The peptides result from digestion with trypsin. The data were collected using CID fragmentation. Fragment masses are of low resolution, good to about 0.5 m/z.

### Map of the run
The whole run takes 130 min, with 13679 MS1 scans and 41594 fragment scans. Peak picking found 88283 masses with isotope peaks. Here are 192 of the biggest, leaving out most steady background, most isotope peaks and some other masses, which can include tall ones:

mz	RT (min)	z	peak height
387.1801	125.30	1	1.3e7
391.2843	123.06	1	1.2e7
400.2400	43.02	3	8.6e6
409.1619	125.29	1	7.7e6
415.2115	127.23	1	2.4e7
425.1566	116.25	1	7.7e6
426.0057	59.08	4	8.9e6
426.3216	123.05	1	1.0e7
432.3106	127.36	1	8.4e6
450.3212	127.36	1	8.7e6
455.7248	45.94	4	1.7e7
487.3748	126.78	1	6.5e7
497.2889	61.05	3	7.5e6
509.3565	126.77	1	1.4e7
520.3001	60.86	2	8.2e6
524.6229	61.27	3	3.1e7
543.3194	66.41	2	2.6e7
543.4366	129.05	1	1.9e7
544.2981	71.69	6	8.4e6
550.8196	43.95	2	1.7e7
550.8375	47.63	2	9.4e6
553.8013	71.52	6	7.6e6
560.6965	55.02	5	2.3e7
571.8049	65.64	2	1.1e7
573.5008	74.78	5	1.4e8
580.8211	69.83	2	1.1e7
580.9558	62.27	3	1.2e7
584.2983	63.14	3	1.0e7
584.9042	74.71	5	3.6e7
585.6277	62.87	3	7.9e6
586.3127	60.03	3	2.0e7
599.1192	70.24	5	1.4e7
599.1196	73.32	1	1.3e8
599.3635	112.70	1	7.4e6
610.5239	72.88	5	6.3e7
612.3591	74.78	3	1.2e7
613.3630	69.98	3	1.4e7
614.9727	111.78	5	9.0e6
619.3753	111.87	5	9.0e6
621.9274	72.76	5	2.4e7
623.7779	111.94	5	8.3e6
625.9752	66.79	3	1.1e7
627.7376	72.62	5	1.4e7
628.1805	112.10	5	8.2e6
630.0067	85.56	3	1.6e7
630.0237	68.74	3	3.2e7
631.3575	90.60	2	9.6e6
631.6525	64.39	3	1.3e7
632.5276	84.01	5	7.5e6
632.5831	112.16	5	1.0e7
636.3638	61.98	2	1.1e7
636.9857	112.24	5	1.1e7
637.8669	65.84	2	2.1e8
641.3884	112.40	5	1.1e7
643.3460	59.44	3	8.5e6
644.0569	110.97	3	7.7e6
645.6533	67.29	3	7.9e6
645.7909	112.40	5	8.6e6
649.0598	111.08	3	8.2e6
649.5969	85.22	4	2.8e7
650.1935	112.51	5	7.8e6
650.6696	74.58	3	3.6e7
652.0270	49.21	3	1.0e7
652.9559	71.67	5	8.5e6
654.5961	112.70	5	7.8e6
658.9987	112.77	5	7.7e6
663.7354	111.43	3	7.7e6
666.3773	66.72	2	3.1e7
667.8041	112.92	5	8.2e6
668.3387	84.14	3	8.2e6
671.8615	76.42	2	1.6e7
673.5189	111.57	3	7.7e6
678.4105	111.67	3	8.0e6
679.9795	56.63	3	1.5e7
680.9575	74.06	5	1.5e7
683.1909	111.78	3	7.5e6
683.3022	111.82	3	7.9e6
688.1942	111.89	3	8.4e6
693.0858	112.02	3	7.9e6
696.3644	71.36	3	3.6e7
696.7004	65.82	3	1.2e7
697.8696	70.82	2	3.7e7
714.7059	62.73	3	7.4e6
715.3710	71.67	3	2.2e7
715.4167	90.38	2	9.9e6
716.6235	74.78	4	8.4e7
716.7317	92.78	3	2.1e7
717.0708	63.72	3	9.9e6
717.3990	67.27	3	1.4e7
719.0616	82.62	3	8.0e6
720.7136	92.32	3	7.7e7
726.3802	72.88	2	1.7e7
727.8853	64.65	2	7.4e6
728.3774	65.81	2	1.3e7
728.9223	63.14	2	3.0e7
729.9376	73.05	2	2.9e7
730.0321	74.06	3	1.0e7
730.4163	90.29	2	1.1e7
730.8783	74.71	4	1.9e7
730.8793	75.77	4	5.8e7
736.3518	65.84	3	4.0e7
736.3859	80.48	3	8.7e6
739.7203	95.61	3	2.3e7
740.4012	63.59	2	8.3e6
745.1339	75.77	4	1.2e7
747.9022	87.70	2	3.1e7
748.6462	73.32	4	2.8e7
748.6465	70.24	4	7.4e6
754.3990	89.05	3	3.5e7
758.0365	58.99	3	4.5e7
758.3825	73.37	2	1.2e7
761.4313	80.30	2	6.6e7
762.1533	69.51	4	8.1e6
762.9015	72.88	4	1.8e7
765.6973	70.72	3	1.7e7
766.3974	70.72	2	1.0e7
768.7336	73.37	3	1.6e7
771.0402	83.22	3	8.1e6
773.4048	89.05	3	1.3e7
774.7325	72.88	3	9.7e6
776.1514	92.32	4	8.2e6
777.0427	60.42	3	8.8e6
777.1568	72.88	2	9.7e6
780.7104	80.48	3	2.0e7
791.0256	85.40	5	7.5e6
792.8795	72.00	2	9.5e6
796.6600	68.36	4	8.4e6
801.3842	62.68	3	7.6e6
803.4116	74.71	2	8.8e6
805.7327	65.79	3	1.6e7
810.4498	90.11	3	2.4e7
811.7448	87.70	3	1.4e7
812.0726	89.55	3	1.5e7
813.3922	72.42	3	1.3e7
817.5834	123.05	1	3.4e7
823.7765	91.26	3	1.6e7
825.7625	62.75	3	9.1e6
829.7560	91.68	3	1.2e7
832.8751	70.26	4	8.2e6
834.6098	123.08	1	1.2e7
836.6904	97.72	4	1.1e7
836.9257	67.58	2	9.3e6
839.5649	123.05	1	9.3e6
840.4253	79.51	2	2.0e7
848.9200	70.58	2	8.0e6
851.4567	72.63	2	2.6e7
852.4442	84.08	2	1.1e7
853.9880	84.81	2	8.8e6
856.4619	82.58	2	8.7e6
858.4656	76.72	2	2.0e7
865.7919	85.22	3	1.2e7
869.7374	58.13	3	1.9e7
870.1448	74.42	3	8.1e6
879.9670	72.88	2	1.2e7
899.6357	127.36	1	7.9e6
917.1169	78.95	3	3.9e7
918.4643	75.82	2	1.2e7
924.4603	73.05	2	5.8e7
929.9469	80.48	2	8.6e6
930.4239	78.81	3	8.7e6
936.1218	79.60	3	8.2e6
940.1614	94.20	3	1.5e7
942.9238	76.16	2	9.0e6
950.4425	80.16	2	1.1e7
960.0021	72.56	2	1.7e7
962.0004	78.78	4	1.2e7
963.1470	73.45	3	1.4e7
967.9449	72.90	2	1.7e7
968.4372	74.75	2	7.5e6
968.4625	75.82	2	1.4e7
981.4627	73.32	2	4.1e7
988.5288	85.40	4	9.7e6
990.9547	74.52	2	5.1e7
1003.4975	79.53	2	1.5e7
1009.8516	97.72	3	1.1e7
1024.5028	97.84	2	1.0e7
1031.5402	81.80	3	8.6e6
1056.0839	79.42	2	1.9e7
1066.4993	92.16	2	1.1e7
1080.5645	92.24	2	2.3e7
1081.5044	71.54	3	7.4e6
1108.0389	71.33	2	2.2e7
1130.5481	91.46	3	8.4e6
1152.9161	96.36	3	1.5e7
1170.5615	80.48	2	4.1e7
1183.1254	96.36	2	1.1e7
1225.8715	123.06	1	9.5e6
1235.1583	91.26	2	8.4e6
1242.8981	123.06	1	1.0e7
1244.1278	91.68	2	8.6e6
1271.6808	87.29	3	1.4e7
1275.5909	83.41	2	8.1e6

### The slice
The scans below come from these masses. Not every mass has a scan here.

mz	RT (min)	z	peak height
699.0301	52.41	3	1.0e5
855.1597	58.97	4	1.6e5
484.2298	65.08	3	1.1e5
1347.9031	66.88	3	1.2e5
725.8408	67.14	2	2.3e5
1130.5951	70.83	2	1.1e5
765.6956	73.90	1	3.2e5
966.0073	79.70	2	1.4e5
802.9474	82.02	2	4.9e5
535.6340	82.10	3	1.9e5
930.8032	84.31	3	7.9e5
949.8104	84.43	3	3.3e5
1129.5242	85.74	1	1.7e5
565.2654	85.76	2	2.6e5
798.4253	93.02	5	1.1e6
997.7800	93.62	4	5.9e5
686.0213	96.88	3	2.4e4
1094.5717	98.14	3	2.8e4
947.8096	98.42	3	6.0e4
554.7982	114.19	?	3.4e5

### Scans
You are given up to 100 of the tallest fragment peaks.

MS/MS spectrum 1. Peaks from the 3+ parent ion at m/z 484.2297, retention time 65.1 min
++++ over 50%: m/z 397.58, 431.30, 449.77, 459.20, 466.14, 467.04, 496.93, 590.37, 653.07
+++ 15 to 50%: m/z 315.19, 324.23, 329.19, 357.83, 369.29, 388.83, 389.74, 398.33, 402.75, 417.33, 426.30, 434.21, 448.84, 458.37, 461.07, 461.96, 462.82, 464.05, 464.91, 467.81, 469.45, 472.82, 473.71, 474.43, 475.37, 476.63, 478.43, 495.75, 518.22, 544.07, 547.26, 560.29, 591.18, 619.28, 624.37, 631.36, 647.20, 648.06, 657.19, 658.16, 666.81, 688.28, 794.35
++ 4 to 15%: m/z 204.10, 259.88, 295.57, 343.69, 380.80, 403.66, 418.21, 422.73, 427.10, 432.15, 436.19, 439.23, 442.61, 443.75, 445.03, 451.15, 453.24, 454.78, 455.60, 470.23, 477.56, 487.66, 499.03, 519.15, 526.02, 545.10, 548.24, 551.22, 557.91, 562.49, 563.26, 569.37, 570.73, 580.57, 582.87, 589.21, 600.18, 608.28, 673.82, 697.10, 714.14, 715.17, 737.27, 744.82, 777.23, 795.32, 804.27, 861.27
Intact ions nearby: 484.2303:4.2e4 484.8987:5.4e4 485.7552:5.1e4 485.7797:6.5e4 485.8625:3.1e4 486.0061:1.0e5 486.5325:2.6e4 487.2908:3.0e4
Labelled peaks:
295.57	y4(2+)
329.19	b5(2+)
357.83	b6(2+)
369.29	y5(2+)
397.58	y6(2+)
431.30	b7(2+)
461.07	y3
478.43	precursor-18(3+)
495.75	b8(2+)
544.07	b4
590.37	y4
591.18	y4 13C
653.07	b10(2+)
657.19	b5
737.27	y5
794.35	y6
795.32	y6 13C
861.27	b7
Likeliest peptide: DH[Carbamidomethyl]SFLGFEWQK
Match probability: 20%
Alternatives: DHSFLGFEWQK[Carbamidomethyl] - 10%; [Carbamidomethyl]-DHSFLGFEWQK - 10%; D[Carbamidomethyl]HSFLGFEWQK - 5%

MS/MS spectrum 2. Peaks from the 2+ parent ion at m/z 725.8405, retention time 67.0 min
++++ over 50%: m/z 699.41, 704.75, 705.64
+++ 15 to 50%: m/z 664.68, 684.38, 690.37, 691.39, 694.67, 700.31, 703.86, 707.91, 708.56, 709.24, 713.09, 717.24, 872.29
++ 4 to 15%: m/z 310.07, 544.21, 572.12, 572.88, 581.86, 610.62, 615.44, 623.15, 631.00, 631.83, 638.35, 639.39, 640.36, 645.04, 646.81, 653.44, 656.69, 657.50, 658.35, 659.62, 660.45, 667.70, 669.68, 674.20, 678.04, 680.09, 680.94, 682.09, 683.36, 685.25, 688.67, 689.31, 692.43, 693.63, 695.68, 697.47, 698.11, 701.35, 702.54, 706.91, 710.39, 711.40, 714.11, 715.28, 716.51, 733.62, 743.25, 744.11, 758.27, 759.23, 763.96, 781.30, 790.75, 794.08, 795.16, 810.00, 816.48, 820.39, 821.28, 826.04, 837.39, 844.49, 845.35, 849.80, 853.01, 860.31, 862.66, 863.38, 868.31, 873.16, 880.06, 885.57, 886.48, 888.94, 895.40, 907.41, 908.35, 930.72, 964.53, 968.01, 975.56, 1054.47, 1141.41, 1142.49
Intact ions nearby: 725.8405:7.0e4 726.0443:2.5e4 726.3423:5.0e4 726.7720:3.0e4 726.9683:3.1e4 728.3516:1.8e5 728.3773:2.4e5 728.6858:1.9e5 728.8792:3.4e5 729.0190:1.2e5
Labelled peaks:
310.07	b2
544.21	b4
639.39	b5-18
907.41	y7
1054.47	y8
Likeliest peptide: DH[Carbamidomethyl]SFLGFEWQK
Match probability: 25%
Alternatives: D[Carbamidomethyl]HSFLGFEWQK - 5%; [Carbamidomethyl]-DHSFLGFEWQK - 5%

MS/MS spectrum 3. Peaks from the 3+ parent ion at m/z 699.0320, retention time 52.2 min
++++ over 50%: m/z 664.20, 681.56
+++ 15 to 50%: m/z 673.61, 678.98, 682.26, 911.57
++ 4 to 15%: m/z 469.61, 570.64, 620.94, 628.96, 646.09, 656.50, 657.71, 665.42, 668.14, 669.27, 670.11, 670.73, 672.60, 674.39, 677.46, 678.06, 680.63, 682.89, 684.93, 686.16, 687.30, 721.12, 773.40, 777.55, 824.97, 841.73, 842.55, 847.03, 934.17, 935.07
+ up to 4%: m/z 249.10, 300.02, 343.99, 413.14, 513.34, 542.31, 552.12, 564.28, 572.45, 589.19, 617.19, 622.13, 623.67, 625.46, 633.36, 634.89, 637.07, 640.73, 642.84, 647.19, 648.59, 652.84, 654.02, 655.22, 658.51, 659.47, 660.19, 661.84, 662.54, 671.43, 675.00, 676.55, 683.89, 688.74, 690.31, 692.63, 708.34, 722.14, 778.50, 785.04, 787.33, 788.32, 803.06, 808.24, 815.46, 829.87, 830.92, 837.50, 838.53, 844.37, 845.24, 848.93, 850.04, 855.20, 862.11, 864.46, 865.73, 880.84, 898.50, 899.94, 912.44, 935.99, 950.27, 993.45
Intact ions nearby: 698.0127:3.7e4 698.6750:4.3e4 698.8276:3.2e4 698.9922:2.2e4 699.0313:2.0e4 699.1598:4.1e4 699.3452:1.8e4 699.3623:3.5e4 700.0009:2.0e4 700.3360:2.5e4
Labelled peaks:
620.94	y11(2+)
934.17	y17(2+)
Likeliest peptide: DIALEITVTNSPSDPRNPR
Match probability: 90%
Alternatives: none

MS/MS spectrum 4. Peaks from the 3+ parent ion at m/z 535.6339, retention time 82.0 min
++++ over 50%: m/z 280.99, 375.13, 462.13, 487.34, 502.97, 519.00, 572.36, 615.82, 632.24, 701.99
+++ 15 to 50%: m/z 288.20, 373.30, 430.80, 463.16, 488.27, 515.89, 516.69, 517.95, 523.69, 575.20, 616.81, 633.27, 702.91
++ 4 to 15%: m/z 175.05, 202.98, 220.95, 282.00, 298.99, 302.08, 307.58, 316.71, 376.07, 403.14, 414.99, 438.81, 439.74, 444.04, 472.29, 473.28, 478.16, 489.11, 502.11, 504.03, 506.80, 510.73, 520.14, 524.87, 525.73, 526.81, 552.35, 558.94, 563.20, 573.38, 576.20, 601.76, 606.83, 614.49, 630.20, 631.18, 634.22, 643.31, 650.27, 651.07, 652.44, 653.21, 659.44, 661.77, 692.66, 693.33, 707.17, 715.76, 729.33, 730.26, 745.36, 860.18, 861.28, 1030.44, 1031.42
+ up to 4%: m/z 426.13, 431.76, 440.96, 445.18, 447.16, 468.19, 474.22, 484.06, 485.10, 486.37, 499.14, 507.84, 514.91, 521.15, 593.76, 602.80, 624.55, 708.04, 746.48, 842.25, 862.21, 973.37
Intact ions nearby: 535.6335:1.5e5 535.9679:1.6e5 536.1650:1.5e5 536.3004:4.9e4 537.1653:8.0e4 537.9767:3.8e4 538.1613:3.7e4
Labelled peaks:
202.98	b2
288.20	y2 or y5(2+)
302.08	b3
373.30	y7(2+)
375.13	y3
376.07	y3 13C
403.14	b4
430.80	b8(2+)
438.81	y8(2+)
462.13	y4
463.16	y4 13C
487.34	b9(2+)
502.11	b5
515.89	b10(2+)
552.35	y10(2+)
572.36	b11(2+)
575.20	y5
576.20	y5 13C
601.76	y11(2+)
615.82	b12(2+)
630.20	b6
631.18	b6 13C
632.24	y6
633.27	y6 13C
650.27	b13-18(2+)
652.44	y12(2+)
701.99	y13(2+)
729.33	b7
745.36	y7
746.48	y7 13C
860.18	b8
861.28	b8 13C
973.37	b9
1030.44	b10
1031.42	b10 13C
Likeliest peptide: AMVTVQVMLGLSSLR
Match probability: 99%
Alternatives: none

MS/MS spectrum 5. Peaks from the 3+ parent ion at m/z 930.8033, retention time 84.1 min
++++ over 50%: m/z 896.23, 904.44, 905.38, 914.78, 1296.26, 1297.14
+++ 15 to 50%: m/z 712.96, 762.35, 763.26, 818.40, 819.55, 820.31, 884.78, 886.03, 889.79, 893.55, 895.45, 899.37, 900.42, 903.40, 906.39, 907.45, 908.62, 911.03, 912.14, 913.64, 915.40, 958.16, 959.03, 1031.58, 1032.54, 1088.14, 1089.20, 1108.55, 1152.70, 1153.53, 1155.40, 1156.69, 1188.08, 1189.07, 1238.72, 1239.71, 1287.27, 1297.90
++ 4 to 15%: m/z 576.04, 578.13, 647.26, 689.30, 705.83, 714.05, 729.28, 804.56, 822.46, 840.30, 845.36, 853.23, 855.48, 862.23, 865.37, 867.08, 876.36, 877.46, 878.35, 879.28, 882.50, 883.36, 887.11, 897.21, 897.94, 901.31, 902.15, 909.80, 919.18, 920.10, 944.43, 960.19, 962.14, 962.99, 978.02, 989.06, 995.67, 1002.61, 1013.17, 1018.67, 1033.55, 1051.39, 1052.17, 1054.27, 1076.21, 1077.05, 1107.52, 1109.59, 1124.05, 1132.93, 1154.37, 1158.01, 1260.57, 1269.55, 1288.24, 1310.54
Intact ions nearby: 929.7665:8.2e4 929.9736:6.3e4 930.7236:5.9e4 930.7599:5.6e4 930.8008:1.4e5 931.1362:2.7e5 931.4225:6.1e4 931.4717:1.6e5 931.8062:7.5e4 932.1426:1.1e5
Labelled peaks:
689.30	y6
712.96	y13(2+)
729.28	b7
762.35	y14(2+) or b13(2+)
818.40	b14(2+)
867.08	b15(2+)
876.36	b8
958.16	y17(2+)
1031.58	y18(2+)
1088.14	y19(2+)
1152.70	y20(2+) or b10
1188.08	y21(2+)
1238.72	y22(2+)
1296.26	y23(2+)
Likeliest peptide: AQDTAELFFEDVRLPANALLGEENK
Match probability: 99%
Alternatives: none

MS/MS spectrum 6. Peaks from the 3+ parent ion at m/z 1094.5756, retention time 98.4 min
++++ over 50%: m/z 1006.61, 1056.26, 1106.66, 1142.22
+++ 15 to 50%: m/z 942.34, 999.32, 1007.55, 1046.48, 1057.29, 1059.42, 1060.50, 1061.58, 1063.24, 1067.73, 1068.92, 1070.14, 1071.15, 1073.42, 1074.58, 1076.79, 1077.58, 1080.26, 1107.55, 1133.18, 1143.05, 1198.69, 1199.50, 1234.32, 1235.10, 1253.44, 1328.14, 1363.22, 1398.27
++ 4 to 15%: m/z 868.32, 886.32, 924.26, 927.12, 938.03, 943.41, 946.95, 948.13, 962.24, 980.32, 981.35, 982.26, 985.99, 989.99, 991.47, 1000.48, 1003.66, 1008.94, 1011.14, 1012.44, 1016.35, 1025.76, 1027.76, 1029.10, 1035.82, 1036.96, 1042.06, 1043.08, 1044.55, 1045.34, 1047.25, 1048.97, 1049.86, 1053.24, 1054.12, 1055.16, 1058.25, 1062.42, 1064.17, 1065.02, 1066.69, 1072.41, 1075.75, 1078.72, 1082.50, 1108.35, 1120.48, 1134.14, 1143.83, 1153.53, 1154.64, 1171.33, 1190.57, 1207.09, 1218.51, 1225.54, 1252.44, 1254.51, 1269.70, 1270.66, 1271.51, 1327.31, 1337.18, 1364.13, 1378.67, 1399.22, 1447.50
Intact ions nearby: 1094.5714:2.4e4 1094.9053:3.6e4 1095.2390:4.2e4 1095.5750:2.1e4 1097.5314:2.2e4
Labelled peaks:
868.32	b10-18
886.32	b10
942.34	y18(2+)
1006.61	y19(2+)
1056.26	y20(2+)
1106.66	y21(2+)
1142.22	y22(2+)
1153.53	b13-18
1154.64	b13-18 13C
1198.69	y23(2+) or y11-18
1234.32	y24(2+)
1269.70	y25(2+)
1270.66	b14
1271.51	b14 13C
1327.31	y26(2+)
1398.27	y28(2+)
Likeliest peptide: SAVTQAADAALATVEPVAQAAEELRAETAALSR
Match probability: 90%
Alternatives: none

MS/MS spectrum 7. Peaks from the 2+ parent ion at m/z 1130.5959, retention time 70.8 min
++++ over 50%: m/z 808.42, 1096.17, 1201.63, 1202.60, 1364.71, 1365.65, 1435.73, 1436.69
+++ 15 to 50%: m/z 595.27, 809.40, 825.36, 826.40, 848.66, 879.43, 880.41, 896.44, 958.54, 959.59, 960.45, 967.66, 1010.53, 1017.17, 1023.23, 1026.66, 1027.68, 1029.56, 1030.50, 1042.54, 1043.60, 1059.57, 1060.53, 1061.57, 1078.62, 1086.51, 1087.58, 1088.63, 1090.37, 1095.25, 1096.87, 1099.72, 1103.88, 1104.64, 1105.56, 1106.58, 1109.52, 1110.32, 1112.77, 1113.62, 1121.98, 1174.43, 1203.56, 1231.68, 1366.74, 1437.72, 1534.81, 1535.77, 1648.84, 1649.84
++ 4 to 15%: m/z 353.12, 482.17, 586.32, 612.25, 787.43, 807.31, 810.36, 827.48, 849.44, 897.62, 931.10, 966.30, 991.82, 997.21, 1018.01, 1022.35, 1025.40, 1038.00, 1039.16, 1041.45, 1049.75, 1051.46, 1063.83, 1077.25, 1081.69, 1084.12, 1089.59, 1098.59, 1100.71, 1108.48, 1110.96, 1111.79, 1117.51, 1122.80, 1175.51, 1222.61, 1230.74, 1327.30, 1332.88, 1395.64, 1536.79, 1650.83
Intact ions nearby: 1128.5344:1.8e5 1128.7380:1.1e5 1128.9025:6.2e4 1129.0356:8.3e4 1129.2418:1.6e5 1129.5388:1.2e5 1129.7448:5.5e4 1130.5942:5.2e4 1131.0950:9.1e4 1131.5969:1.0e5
Labelled peaks:
353.12	b3-17
482.17	b4-17
586.32	y6
595.27	b5-17
612.25	b5
808.42	b7-17
809.40	b7-17 13C
825.36	b7
879.43	b8-17
880.41	b8-17 13C
896.44	b8
897.62	b8 13C
958.54	y10
959.59	y10 13C
1029.56	y11
1041.45	b9-18
1042.54	b9-17
1043.60	b9-17 13C
1059.57	b9
1060.53	b9 13C
1086.51	y12
1174.43	b10
1175.51	b10 13C
1201.63	y13
1202.60	y13 13C
1231.68	b11
1364.71	y14
1365.65	y14 13C
1435.73	y15
1436.69	y15 13C
1534.81	y16
1535.77	y16 13C
1648.84	y17
1649.84	y17 13C
Likeliest peptide: QLQELNVAYN[Deamidated]GAGDTVALALAK
Match probability: 85%
Alternatives: none

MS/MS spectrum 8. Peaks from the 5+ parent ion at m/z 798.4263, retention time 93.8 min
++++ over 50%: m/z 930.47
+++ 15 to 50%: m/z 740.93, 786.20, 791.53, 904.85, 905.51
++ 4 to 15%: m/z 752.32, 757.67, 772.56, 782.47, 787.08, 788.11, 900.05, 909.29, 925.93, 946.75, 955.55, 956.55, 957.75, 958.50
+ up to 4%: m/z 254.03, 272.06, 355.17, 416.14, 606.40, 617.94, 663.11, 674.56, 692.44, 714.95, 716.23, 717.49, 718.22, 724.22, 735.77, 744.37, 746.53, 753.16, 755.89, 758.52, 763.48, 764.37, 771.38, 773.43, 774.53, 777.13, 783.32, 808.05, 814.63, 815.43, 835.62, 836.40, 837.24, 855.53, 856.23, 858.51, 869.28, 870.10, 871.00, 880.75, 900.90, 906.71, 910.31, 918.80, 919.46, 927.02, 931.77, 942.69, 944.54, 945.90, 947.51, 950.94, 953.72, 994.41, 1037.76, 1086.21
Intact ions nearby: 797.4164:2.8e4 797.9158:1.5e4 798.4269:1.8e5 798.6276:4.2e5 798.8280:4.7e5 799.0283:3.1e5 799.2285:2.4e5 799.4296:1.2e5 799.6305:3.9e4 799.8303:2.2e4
Labelled peaks:
355.17	b3-18
791.53	b7
Likeliest peptide: [Carbamidomethyl]-LTTPTYGDLNHLVSLTMSGITTSLRFPGQLNADLRK
Match probability: 35%
Alternatives: none

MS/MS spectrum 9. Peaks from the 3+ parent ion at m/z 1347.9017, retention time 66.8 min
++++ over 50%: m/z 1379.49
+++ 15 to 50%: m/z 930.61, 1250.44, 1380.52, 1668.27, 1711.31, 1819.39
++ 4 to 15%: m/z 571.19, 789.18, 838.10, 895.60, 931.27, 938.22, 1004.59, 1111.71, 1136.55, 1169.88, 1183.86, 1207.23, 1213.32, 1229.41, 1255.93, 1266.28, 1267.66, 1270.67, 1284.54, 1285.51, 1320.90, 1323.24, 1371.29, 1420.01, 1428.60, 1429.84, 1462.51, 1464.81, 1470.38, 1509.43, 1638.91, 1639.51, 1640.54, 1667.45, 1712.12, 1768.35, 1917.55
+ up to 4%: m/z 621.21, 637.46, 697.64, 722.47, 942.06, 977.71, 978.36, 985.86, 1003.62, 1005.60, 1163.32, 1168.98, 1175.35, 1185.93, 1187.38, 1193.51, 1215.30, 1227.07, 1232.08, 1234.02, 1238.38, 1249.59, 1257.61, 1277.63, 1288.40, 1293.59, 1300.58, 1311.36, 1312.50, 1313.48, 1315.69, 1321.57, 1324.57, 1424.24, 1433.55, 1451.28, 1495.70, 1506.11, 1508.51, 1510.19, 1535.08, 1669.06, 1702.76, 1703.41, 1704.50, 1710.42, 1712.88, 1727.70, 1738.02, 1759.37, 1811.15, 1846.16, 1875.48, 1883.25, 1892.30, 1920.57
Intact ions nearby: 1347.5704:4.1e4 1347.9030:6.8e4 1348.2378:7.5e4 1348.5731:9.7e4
Labelled peaks:
571.19	y5
621.21	b5
930.61	y16(2+)
1111.71	y19(2+)
1168.98	y20(2+)
1250.44	y21(2+)
1255.93	y32(3+)
1267.66	b11-17
1284.54	b11
1324.57	y11-18
1379.49	y23(2+)
1428.60	y24(2+)
1638.91	y27(2+)
1768.35	y30(2+)
Likeliest peptide: YIQTDSGPYC[Carbamidomethyl]VPC[Carbamidomethyl]YDNTFANTC[Carbamidomethyl]AEC[Carbamidomethyl]QQLIGHDSR isolated at M+1
Match probability: 70%
Alternatives: YIQTDSGPYC[Carbamidomethyl]VPC[Carbamidomethyl]YDNTFAN[Deamidated]TC[Carbamidomethyl]AEC[Carbamidomethyl]QQLIGHDSR - 5%

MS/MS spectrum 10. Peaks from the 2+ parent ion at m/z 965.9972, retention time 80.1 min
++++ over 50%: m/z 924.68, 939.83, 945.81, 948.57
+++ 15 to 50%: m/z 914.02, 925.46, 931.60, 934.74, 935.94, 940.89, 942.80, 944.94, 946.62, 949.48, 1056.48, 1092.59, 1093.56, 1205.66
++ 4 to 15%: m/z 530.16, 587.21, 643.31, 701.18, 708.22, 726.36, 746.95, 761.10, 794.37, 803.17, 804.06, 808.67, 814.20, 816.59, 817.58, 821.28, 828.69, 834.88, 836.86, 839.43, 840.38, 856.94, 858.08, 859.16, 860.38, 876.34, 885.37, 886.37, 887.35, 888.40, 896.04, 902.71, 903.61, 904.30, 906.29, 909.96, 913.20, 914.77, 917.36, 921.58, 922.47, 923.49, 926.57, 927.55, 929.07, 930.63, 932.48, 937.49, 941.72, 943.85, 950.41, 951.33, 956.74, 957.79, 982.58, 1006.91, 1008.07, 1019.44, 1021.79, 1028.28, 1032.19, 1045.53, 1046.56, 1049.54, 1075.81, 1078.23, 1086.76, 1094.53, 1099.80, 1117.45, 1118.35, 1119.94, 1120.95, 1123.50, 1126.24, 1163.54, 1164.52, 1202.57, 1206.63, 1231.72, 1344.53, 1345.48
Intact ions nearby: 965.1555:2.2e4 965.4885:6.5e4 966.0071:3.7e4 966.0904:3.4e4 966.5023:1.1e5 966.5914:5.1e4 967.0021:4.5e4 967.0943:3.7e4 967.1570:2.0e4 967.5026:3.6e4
Labelled peaks:
587.21	b6
643.31	y5
808.67	y15(2+)
859.16	y16(2+)
886.37	y8
1045.53	b10
1046.56	b10 13C
1117.45	y10
1118.35	y10 13C
Likeliest peptide: DVTSAINLC[Carbamidomethyl]AN[Deamidated]GALELLR
Match probability: 30%
Alternatives: ISSIPNNLC[Carbamidomethyl]QEQKMLR - 10%

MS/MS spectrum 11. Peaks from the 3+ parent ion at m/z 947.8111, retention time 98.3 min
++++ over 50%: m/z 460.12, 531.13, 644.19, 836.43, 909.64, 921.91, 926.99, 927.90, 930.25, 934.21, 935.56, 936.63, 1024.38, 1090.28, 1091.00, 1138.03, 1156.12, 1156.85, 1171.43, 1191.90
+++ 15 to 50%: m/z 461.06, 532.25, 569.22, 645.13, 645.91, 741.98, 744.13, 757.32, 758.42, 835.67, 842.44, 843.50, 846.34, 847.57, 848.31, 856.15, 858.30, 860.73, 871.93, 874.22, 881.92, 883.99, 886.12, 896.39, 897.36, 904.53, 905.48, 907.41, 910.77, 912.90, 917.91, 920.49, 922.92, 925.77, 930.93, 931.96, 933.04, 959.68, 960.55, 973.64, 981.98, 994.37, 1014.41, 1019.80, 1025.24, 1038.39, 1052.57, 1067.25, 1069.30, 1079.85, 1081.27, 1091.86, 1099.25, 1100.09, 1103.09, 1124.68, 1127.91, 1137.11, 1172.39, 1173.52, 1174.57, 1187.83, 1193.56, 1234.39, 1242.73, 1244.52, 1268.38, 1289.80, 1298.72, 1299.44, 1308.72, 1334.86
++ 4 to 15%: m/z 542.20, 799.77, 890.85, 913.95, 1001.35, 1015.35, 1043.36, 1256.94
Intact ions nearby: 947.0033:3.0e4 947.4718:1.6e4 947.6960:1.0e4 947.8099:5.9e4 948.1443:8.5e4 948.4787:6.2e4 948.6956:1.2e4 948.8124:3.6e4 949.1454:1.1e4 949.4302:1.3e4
Labelled peaks:
460.12	y4
461.06	y4 13C
531.13	y5
532.25	y5 13C
569.22	b6
644.19	y6
645.13	y6 13C
757.32	y7
836.43	y16(2+)
858.30	y8
896.39	b9
897.36	b9 13C
909.64	y17(2+)
973.64	y19(2+)
1024.38	b11
1025.24	b11 13C
1038.39	y20(2+)
1137.11	y22(2+)
1156.12	b23(2+)
1171.43	b12
1172.39	b12 13C
1173.52	y11
1174.57	y11 13C
1191.90	b24(2+)
1193.56	y23(2+)
1298.72	b26(2+)
Likeliest peptide: ASPAELPTEGAFPDGVEDISTLLADVAR
Match probability: 90%
Alternatives: none

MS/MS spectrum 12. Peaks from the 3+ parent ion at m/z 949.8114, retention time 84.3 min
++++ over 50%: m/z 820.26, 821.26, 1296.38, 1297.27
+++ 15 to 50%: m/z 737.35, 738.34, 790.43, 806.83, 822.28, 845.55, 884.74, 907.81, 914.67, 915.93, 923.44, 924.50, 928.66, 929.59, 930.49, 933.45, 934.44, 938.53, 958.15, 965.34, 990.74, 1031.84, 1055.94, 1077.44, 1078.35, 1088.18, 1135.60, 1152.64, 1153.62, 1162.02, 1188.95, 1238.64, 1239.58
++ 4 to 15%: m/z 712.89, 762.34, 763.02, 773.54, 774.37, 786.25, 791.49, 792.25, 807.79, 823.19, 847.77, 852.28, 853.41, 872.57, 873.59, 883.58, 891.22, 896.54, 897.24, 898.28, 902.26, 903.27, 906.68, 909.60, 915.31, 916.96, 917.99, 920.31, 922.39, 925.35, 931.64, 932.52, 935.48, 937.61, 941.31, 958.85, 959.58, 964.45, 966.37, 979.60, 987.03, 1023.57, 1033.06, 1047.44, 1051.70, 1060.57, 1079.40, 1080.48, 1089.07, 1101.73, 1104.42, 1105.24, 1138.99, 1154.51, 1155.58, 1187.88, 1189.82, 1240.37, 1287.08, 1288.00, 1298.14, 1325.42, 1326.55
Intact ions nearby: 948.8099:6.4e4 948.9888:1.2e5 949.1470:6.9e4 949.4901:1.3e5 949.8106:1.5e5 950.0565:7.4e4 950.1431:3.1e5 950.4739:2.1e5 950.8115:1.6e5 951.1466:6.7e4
Against scan 5, the neutral mass is about 57.02 Da heavier. Shared peaks include that scan's y17(2+), y18(2+), y19(2+), y22(2+) and y23(2+). Moved by the same mass: that scan's b7 to 786.25, b8 to 933.45.
Labelled peaks:
786.25	b7
790.43	b13(2+)
820.26	y15(2+)
873.59	y8
884.74	y16(2+)
933.45	b8
934.44	b8 13C
958.15	y17(2+)
1023.57	b18(2+)
1031.84	y18(2+)
1088.18	y19(2+)
1152.64	y20(2+)
1155.58	y11
1238.64	y22(2+)
1296.38	y23(2+)
Likeliest peptide: [Carbamidomethyl]-AQDTAELFFEDVRLPANALLGEENK
Match probability: 60%
Alternatives: none

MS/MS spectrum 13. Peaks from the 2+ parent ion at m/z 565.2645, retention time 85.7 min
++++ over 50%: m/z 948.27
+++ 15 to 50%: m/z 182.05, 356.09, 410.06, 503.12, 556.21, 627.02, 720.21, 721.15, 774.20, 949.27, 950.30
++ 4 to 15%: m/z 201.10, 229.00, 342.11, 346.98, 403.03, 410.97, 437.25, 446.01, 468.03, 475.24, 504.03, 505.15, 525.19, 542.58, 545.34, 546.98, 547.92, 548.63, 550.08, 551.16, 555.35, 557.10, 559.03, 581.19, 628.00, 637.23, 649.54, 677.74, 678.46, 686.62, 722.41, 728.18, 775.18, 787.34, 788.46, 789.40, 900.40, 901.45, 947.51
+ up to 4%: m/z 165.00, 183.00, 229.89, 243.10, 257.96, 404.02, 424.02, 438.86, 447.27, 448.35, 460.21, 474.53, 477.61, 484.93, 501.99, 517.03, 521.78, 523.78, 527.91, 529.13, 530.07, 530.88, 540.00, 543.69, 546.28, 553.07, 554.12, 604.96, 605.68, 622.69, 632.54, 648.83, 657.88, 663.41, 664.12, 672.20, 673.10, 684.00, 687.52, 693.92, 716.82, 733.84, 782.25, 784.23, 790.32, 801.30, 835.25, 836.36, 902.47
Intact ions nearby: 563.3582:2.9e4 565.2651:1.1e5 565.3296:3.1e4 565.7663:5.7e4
Labelled peaks:
182.05	y1
243.10	b2
356.09	b3
410.06	y3
410.97	y3 13C
503.12	b4
504.03	b4 13C
556.21	precursor-18(2+)
627.02	y5
628.00	y5 13C
720.21	b6
721.15	b6 13C
774.20	y6
775.18	y6 13C
835.25	b7
948.27	b8
949.27	b8 13C
Likeliest peptide: LELFGC[Carbamidomethyl]DIY
Match probability: 95%
Alternatives: none

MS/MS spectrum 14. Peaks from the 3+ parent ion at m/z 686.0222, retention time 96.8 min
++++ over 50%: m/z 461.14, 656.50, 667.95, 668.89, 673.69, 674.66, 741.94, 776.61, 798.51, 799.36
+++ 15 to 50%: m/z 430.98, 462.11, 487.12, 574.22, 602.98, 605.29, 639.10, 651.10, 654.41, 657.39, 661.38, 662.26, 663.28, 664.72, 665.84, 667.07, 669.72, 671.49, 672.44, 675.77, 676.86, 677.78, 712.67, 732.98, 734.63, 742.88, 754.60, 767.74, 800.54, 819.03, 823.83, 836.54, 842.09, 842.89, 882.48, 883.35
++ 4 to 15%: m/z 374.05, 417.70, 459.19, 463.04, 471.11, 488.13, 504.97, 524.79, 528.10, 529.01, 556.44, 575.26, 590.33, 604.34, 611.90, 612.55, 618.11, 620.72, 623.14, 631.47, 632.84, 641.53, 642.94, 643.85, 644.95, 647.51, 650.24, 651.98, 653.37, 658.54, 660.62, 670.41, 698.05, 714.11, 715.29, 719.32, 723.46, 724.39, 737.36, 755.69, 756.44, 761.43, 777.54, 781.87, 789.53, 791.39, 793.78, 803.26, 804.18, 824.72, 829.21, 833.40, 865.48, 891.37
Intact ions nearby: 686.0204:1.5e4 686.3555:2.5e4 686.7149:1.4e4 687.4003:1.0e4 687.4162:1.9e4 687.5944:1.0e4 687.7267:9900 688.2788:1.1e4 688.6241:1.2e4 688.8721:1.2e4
Labelled peaks:
461.14	y4
462.11	y4 13C
574.22	y5
575.26	y5 13C
611.90	b11(2+)
732.98	y13(2+) or b13-18(2+)
741.94	b13(2+)
776.61	y14(2+)
798.51	b14(2+)
842.09	b15(2+)
Likeliest peptide: EDFLSSDVLDTFILSVQK
Match probability: 90%
Alternatives: none

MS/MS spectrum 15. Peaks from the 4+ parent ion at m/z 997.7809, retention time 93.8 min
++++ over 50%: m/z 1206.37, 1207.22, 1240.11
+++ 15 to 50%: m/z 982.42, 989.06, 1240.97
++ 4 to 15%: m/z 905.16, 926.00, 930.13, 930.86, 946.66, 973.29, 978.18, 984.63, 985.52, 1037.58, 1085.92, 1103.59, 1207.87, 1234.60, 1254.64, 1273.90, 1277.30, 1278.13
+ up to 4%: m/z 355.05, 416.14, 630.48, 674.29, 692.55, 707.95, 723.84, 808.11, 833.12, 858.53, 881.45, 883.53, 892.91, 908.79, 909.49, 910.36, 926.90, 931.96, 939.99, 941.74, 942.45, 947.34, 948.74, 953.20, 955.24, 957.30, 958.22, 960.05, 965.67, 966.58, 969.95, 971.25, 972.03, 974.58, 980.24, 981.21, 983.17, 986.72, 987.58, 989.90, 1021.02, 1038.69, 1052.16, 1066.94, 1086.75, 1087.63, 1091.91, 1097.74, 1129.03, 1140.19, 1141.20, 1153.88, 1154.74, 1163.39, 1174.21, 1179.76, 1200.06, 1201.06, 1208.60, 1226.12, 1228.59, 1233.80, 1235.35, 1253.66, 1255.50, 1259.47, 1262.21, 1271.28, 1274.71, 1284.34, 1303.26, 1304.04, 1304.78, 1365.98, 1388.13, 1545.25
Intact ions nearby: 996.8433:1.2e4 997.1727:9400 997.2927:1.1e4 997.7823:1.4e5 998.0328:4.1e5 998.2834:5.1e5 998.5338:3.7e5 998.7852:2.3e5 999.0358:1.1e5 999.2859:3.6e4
Labelled peaks:
416.14	y3
858.53	y15(2+)
905.16	b25-18(3+) or b25-17(3+)
965.67	y17(2+)
1037.58	y19(2+)
1153.88	y21(2+)
1206.37	y33(3+)
1240.11	y34(3+)
1303.26	y24(2+)
Likeliest peptide: [Carbamidomethyl]-LTTPTYGDLNHLVSLTMSGITTSLRFPGQLNADLRK
Match probability: 20%
Alternatives: LTTPTYGDLNH[Carbamidomethyl]LVSLTMSGITTSLRFPGQLNADLRK - 20%; LTTPTYGD[Carbamidomethyl]LNHLVSLTMSGITTSLRFPGQLNADLRK - 5%

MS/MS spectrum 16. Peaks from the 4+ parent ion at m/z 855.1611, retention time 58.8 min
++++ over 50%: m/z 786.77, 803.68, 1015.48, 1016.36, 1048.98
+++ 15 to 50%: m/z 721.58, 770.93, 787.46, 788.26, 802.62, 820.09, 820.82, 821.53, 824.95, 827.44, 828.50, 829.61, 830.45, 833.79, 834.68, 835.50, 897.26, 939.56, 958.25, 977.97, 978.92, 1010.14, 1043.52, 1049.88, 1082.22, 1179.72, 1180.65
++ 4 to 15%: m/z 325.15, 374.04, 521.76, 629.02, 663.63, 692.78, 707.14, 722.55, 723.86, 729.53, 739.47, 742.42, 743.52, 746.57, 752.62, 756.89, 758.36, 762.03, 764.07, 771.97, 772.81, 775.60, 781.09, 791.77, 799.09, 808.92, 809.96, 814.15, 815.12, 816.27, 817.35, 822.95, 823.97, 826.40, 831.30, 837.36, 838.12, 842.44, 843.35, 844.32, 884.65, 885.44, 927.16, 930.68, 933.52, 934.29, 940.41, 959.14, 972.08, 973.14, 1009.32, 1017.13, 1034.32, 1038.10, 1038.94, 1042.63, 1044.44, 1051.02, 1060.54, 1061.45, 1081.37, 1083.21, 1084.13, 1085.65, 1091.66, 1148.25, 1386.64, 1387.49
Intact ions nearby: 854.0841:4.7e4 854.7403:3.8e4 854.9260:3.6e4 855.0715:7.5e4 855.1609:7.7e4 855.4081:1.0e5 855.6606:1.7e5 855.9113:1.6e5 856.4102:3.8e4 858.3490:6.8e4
Labelled peaks:
374.04	b3
629.02	b11(2+)
721.58	y19(3+)
770.93	y14(2+)
786.77	y21(3+)
827.44	y15(2+)
884.65	y16(2+)
897.26	y24(3+)
939.56	b16(2+) or y25(3+)
958.25	y17(2+)
977.97	y26(3+)
1015.48	y27(3+)
1016.36	b27(3+)
1038.10	y18(2+)
1043.52	b9-17
1044.44	b9-17 13C
1048.98	y28(3+) or b28(3+)
1060.54	b9
1061.45	b9 13C
1081.37	y19(2+)
1179.72	y21(2+)
Likeliest peptide: NC[Carbamidomethyl]VLDQTKTPVSC[Carbamidomethyl]FNIQMC[Carbamidomethyl]VGATGHNIPQK
Match probability: 99%
Alternatives: none

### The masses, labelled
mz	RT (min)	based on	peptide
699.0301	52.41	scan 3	DIALEITVTNSPSDPRNPR
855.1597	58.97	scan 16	NC[Carbamidomethyl]VLDQTKTPVSC[Carbamidomethyl]FNIQMC[Carbamidomethyl]VGATGHNIPQK
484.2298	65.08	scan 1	DH[Carbamidomethyl]SFLGFEWQK (only a guess)
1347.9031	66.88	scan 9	YIQTDSGPYC[Carbamidomethyl]VPC[Carbamidomethyl]YDNTFANTC[Carbamidomethyl]AEC[Carbamidomethyl]QQLIGHDSR isolated at M+1 (uncertain)
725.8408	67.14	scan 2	DH[Carbamidomethyl]SFLGFEWQK (only a guess)
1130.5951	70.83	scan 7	QLQELNVAYN[Deamidated]GAGDTVALALAK
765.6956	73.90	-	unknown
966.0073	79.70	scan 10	DVTSAINLC[Carbamidomethyl]AN[Deamidated]GALELLR (only a guess)
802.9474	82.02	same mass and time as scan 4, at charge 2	AMVTVQVMLGLSSLR
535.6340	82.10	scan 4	AMVTVQVMLGLSSLR
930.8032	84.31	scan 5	AQDTAELFFEDVRLPANALLGEENK
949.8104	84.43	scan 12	[Carbamidomethyl]-AQDTAELFFEDVRLPANALLGEENK (uncertain)
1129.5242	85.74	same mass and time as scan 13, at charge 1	LELFGC[Carbamidomethyl]DIY
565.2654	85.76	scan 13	LELFGC[Carbamidomethyl]DIY
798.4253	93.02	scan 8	[Carbamidomethyl]-LTTPTYGDLNHLVSLTMSGITTSLRFPGQLNADLRK (only a guess)
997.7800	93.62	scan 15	[Carbamidomethyl]-LTTPTYGDLNHLVSLTMSGITTSLRFPGQLNADLRK (only a guess)
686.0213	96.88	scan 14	EDFLSSDVLDTFILSVQK
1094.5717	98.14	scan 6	SAVTQAADAALATVEPVAQAAEELRAETAALSR
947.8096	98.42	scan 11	ASPAELPTEGAFPDGVEDISTLLADVAR
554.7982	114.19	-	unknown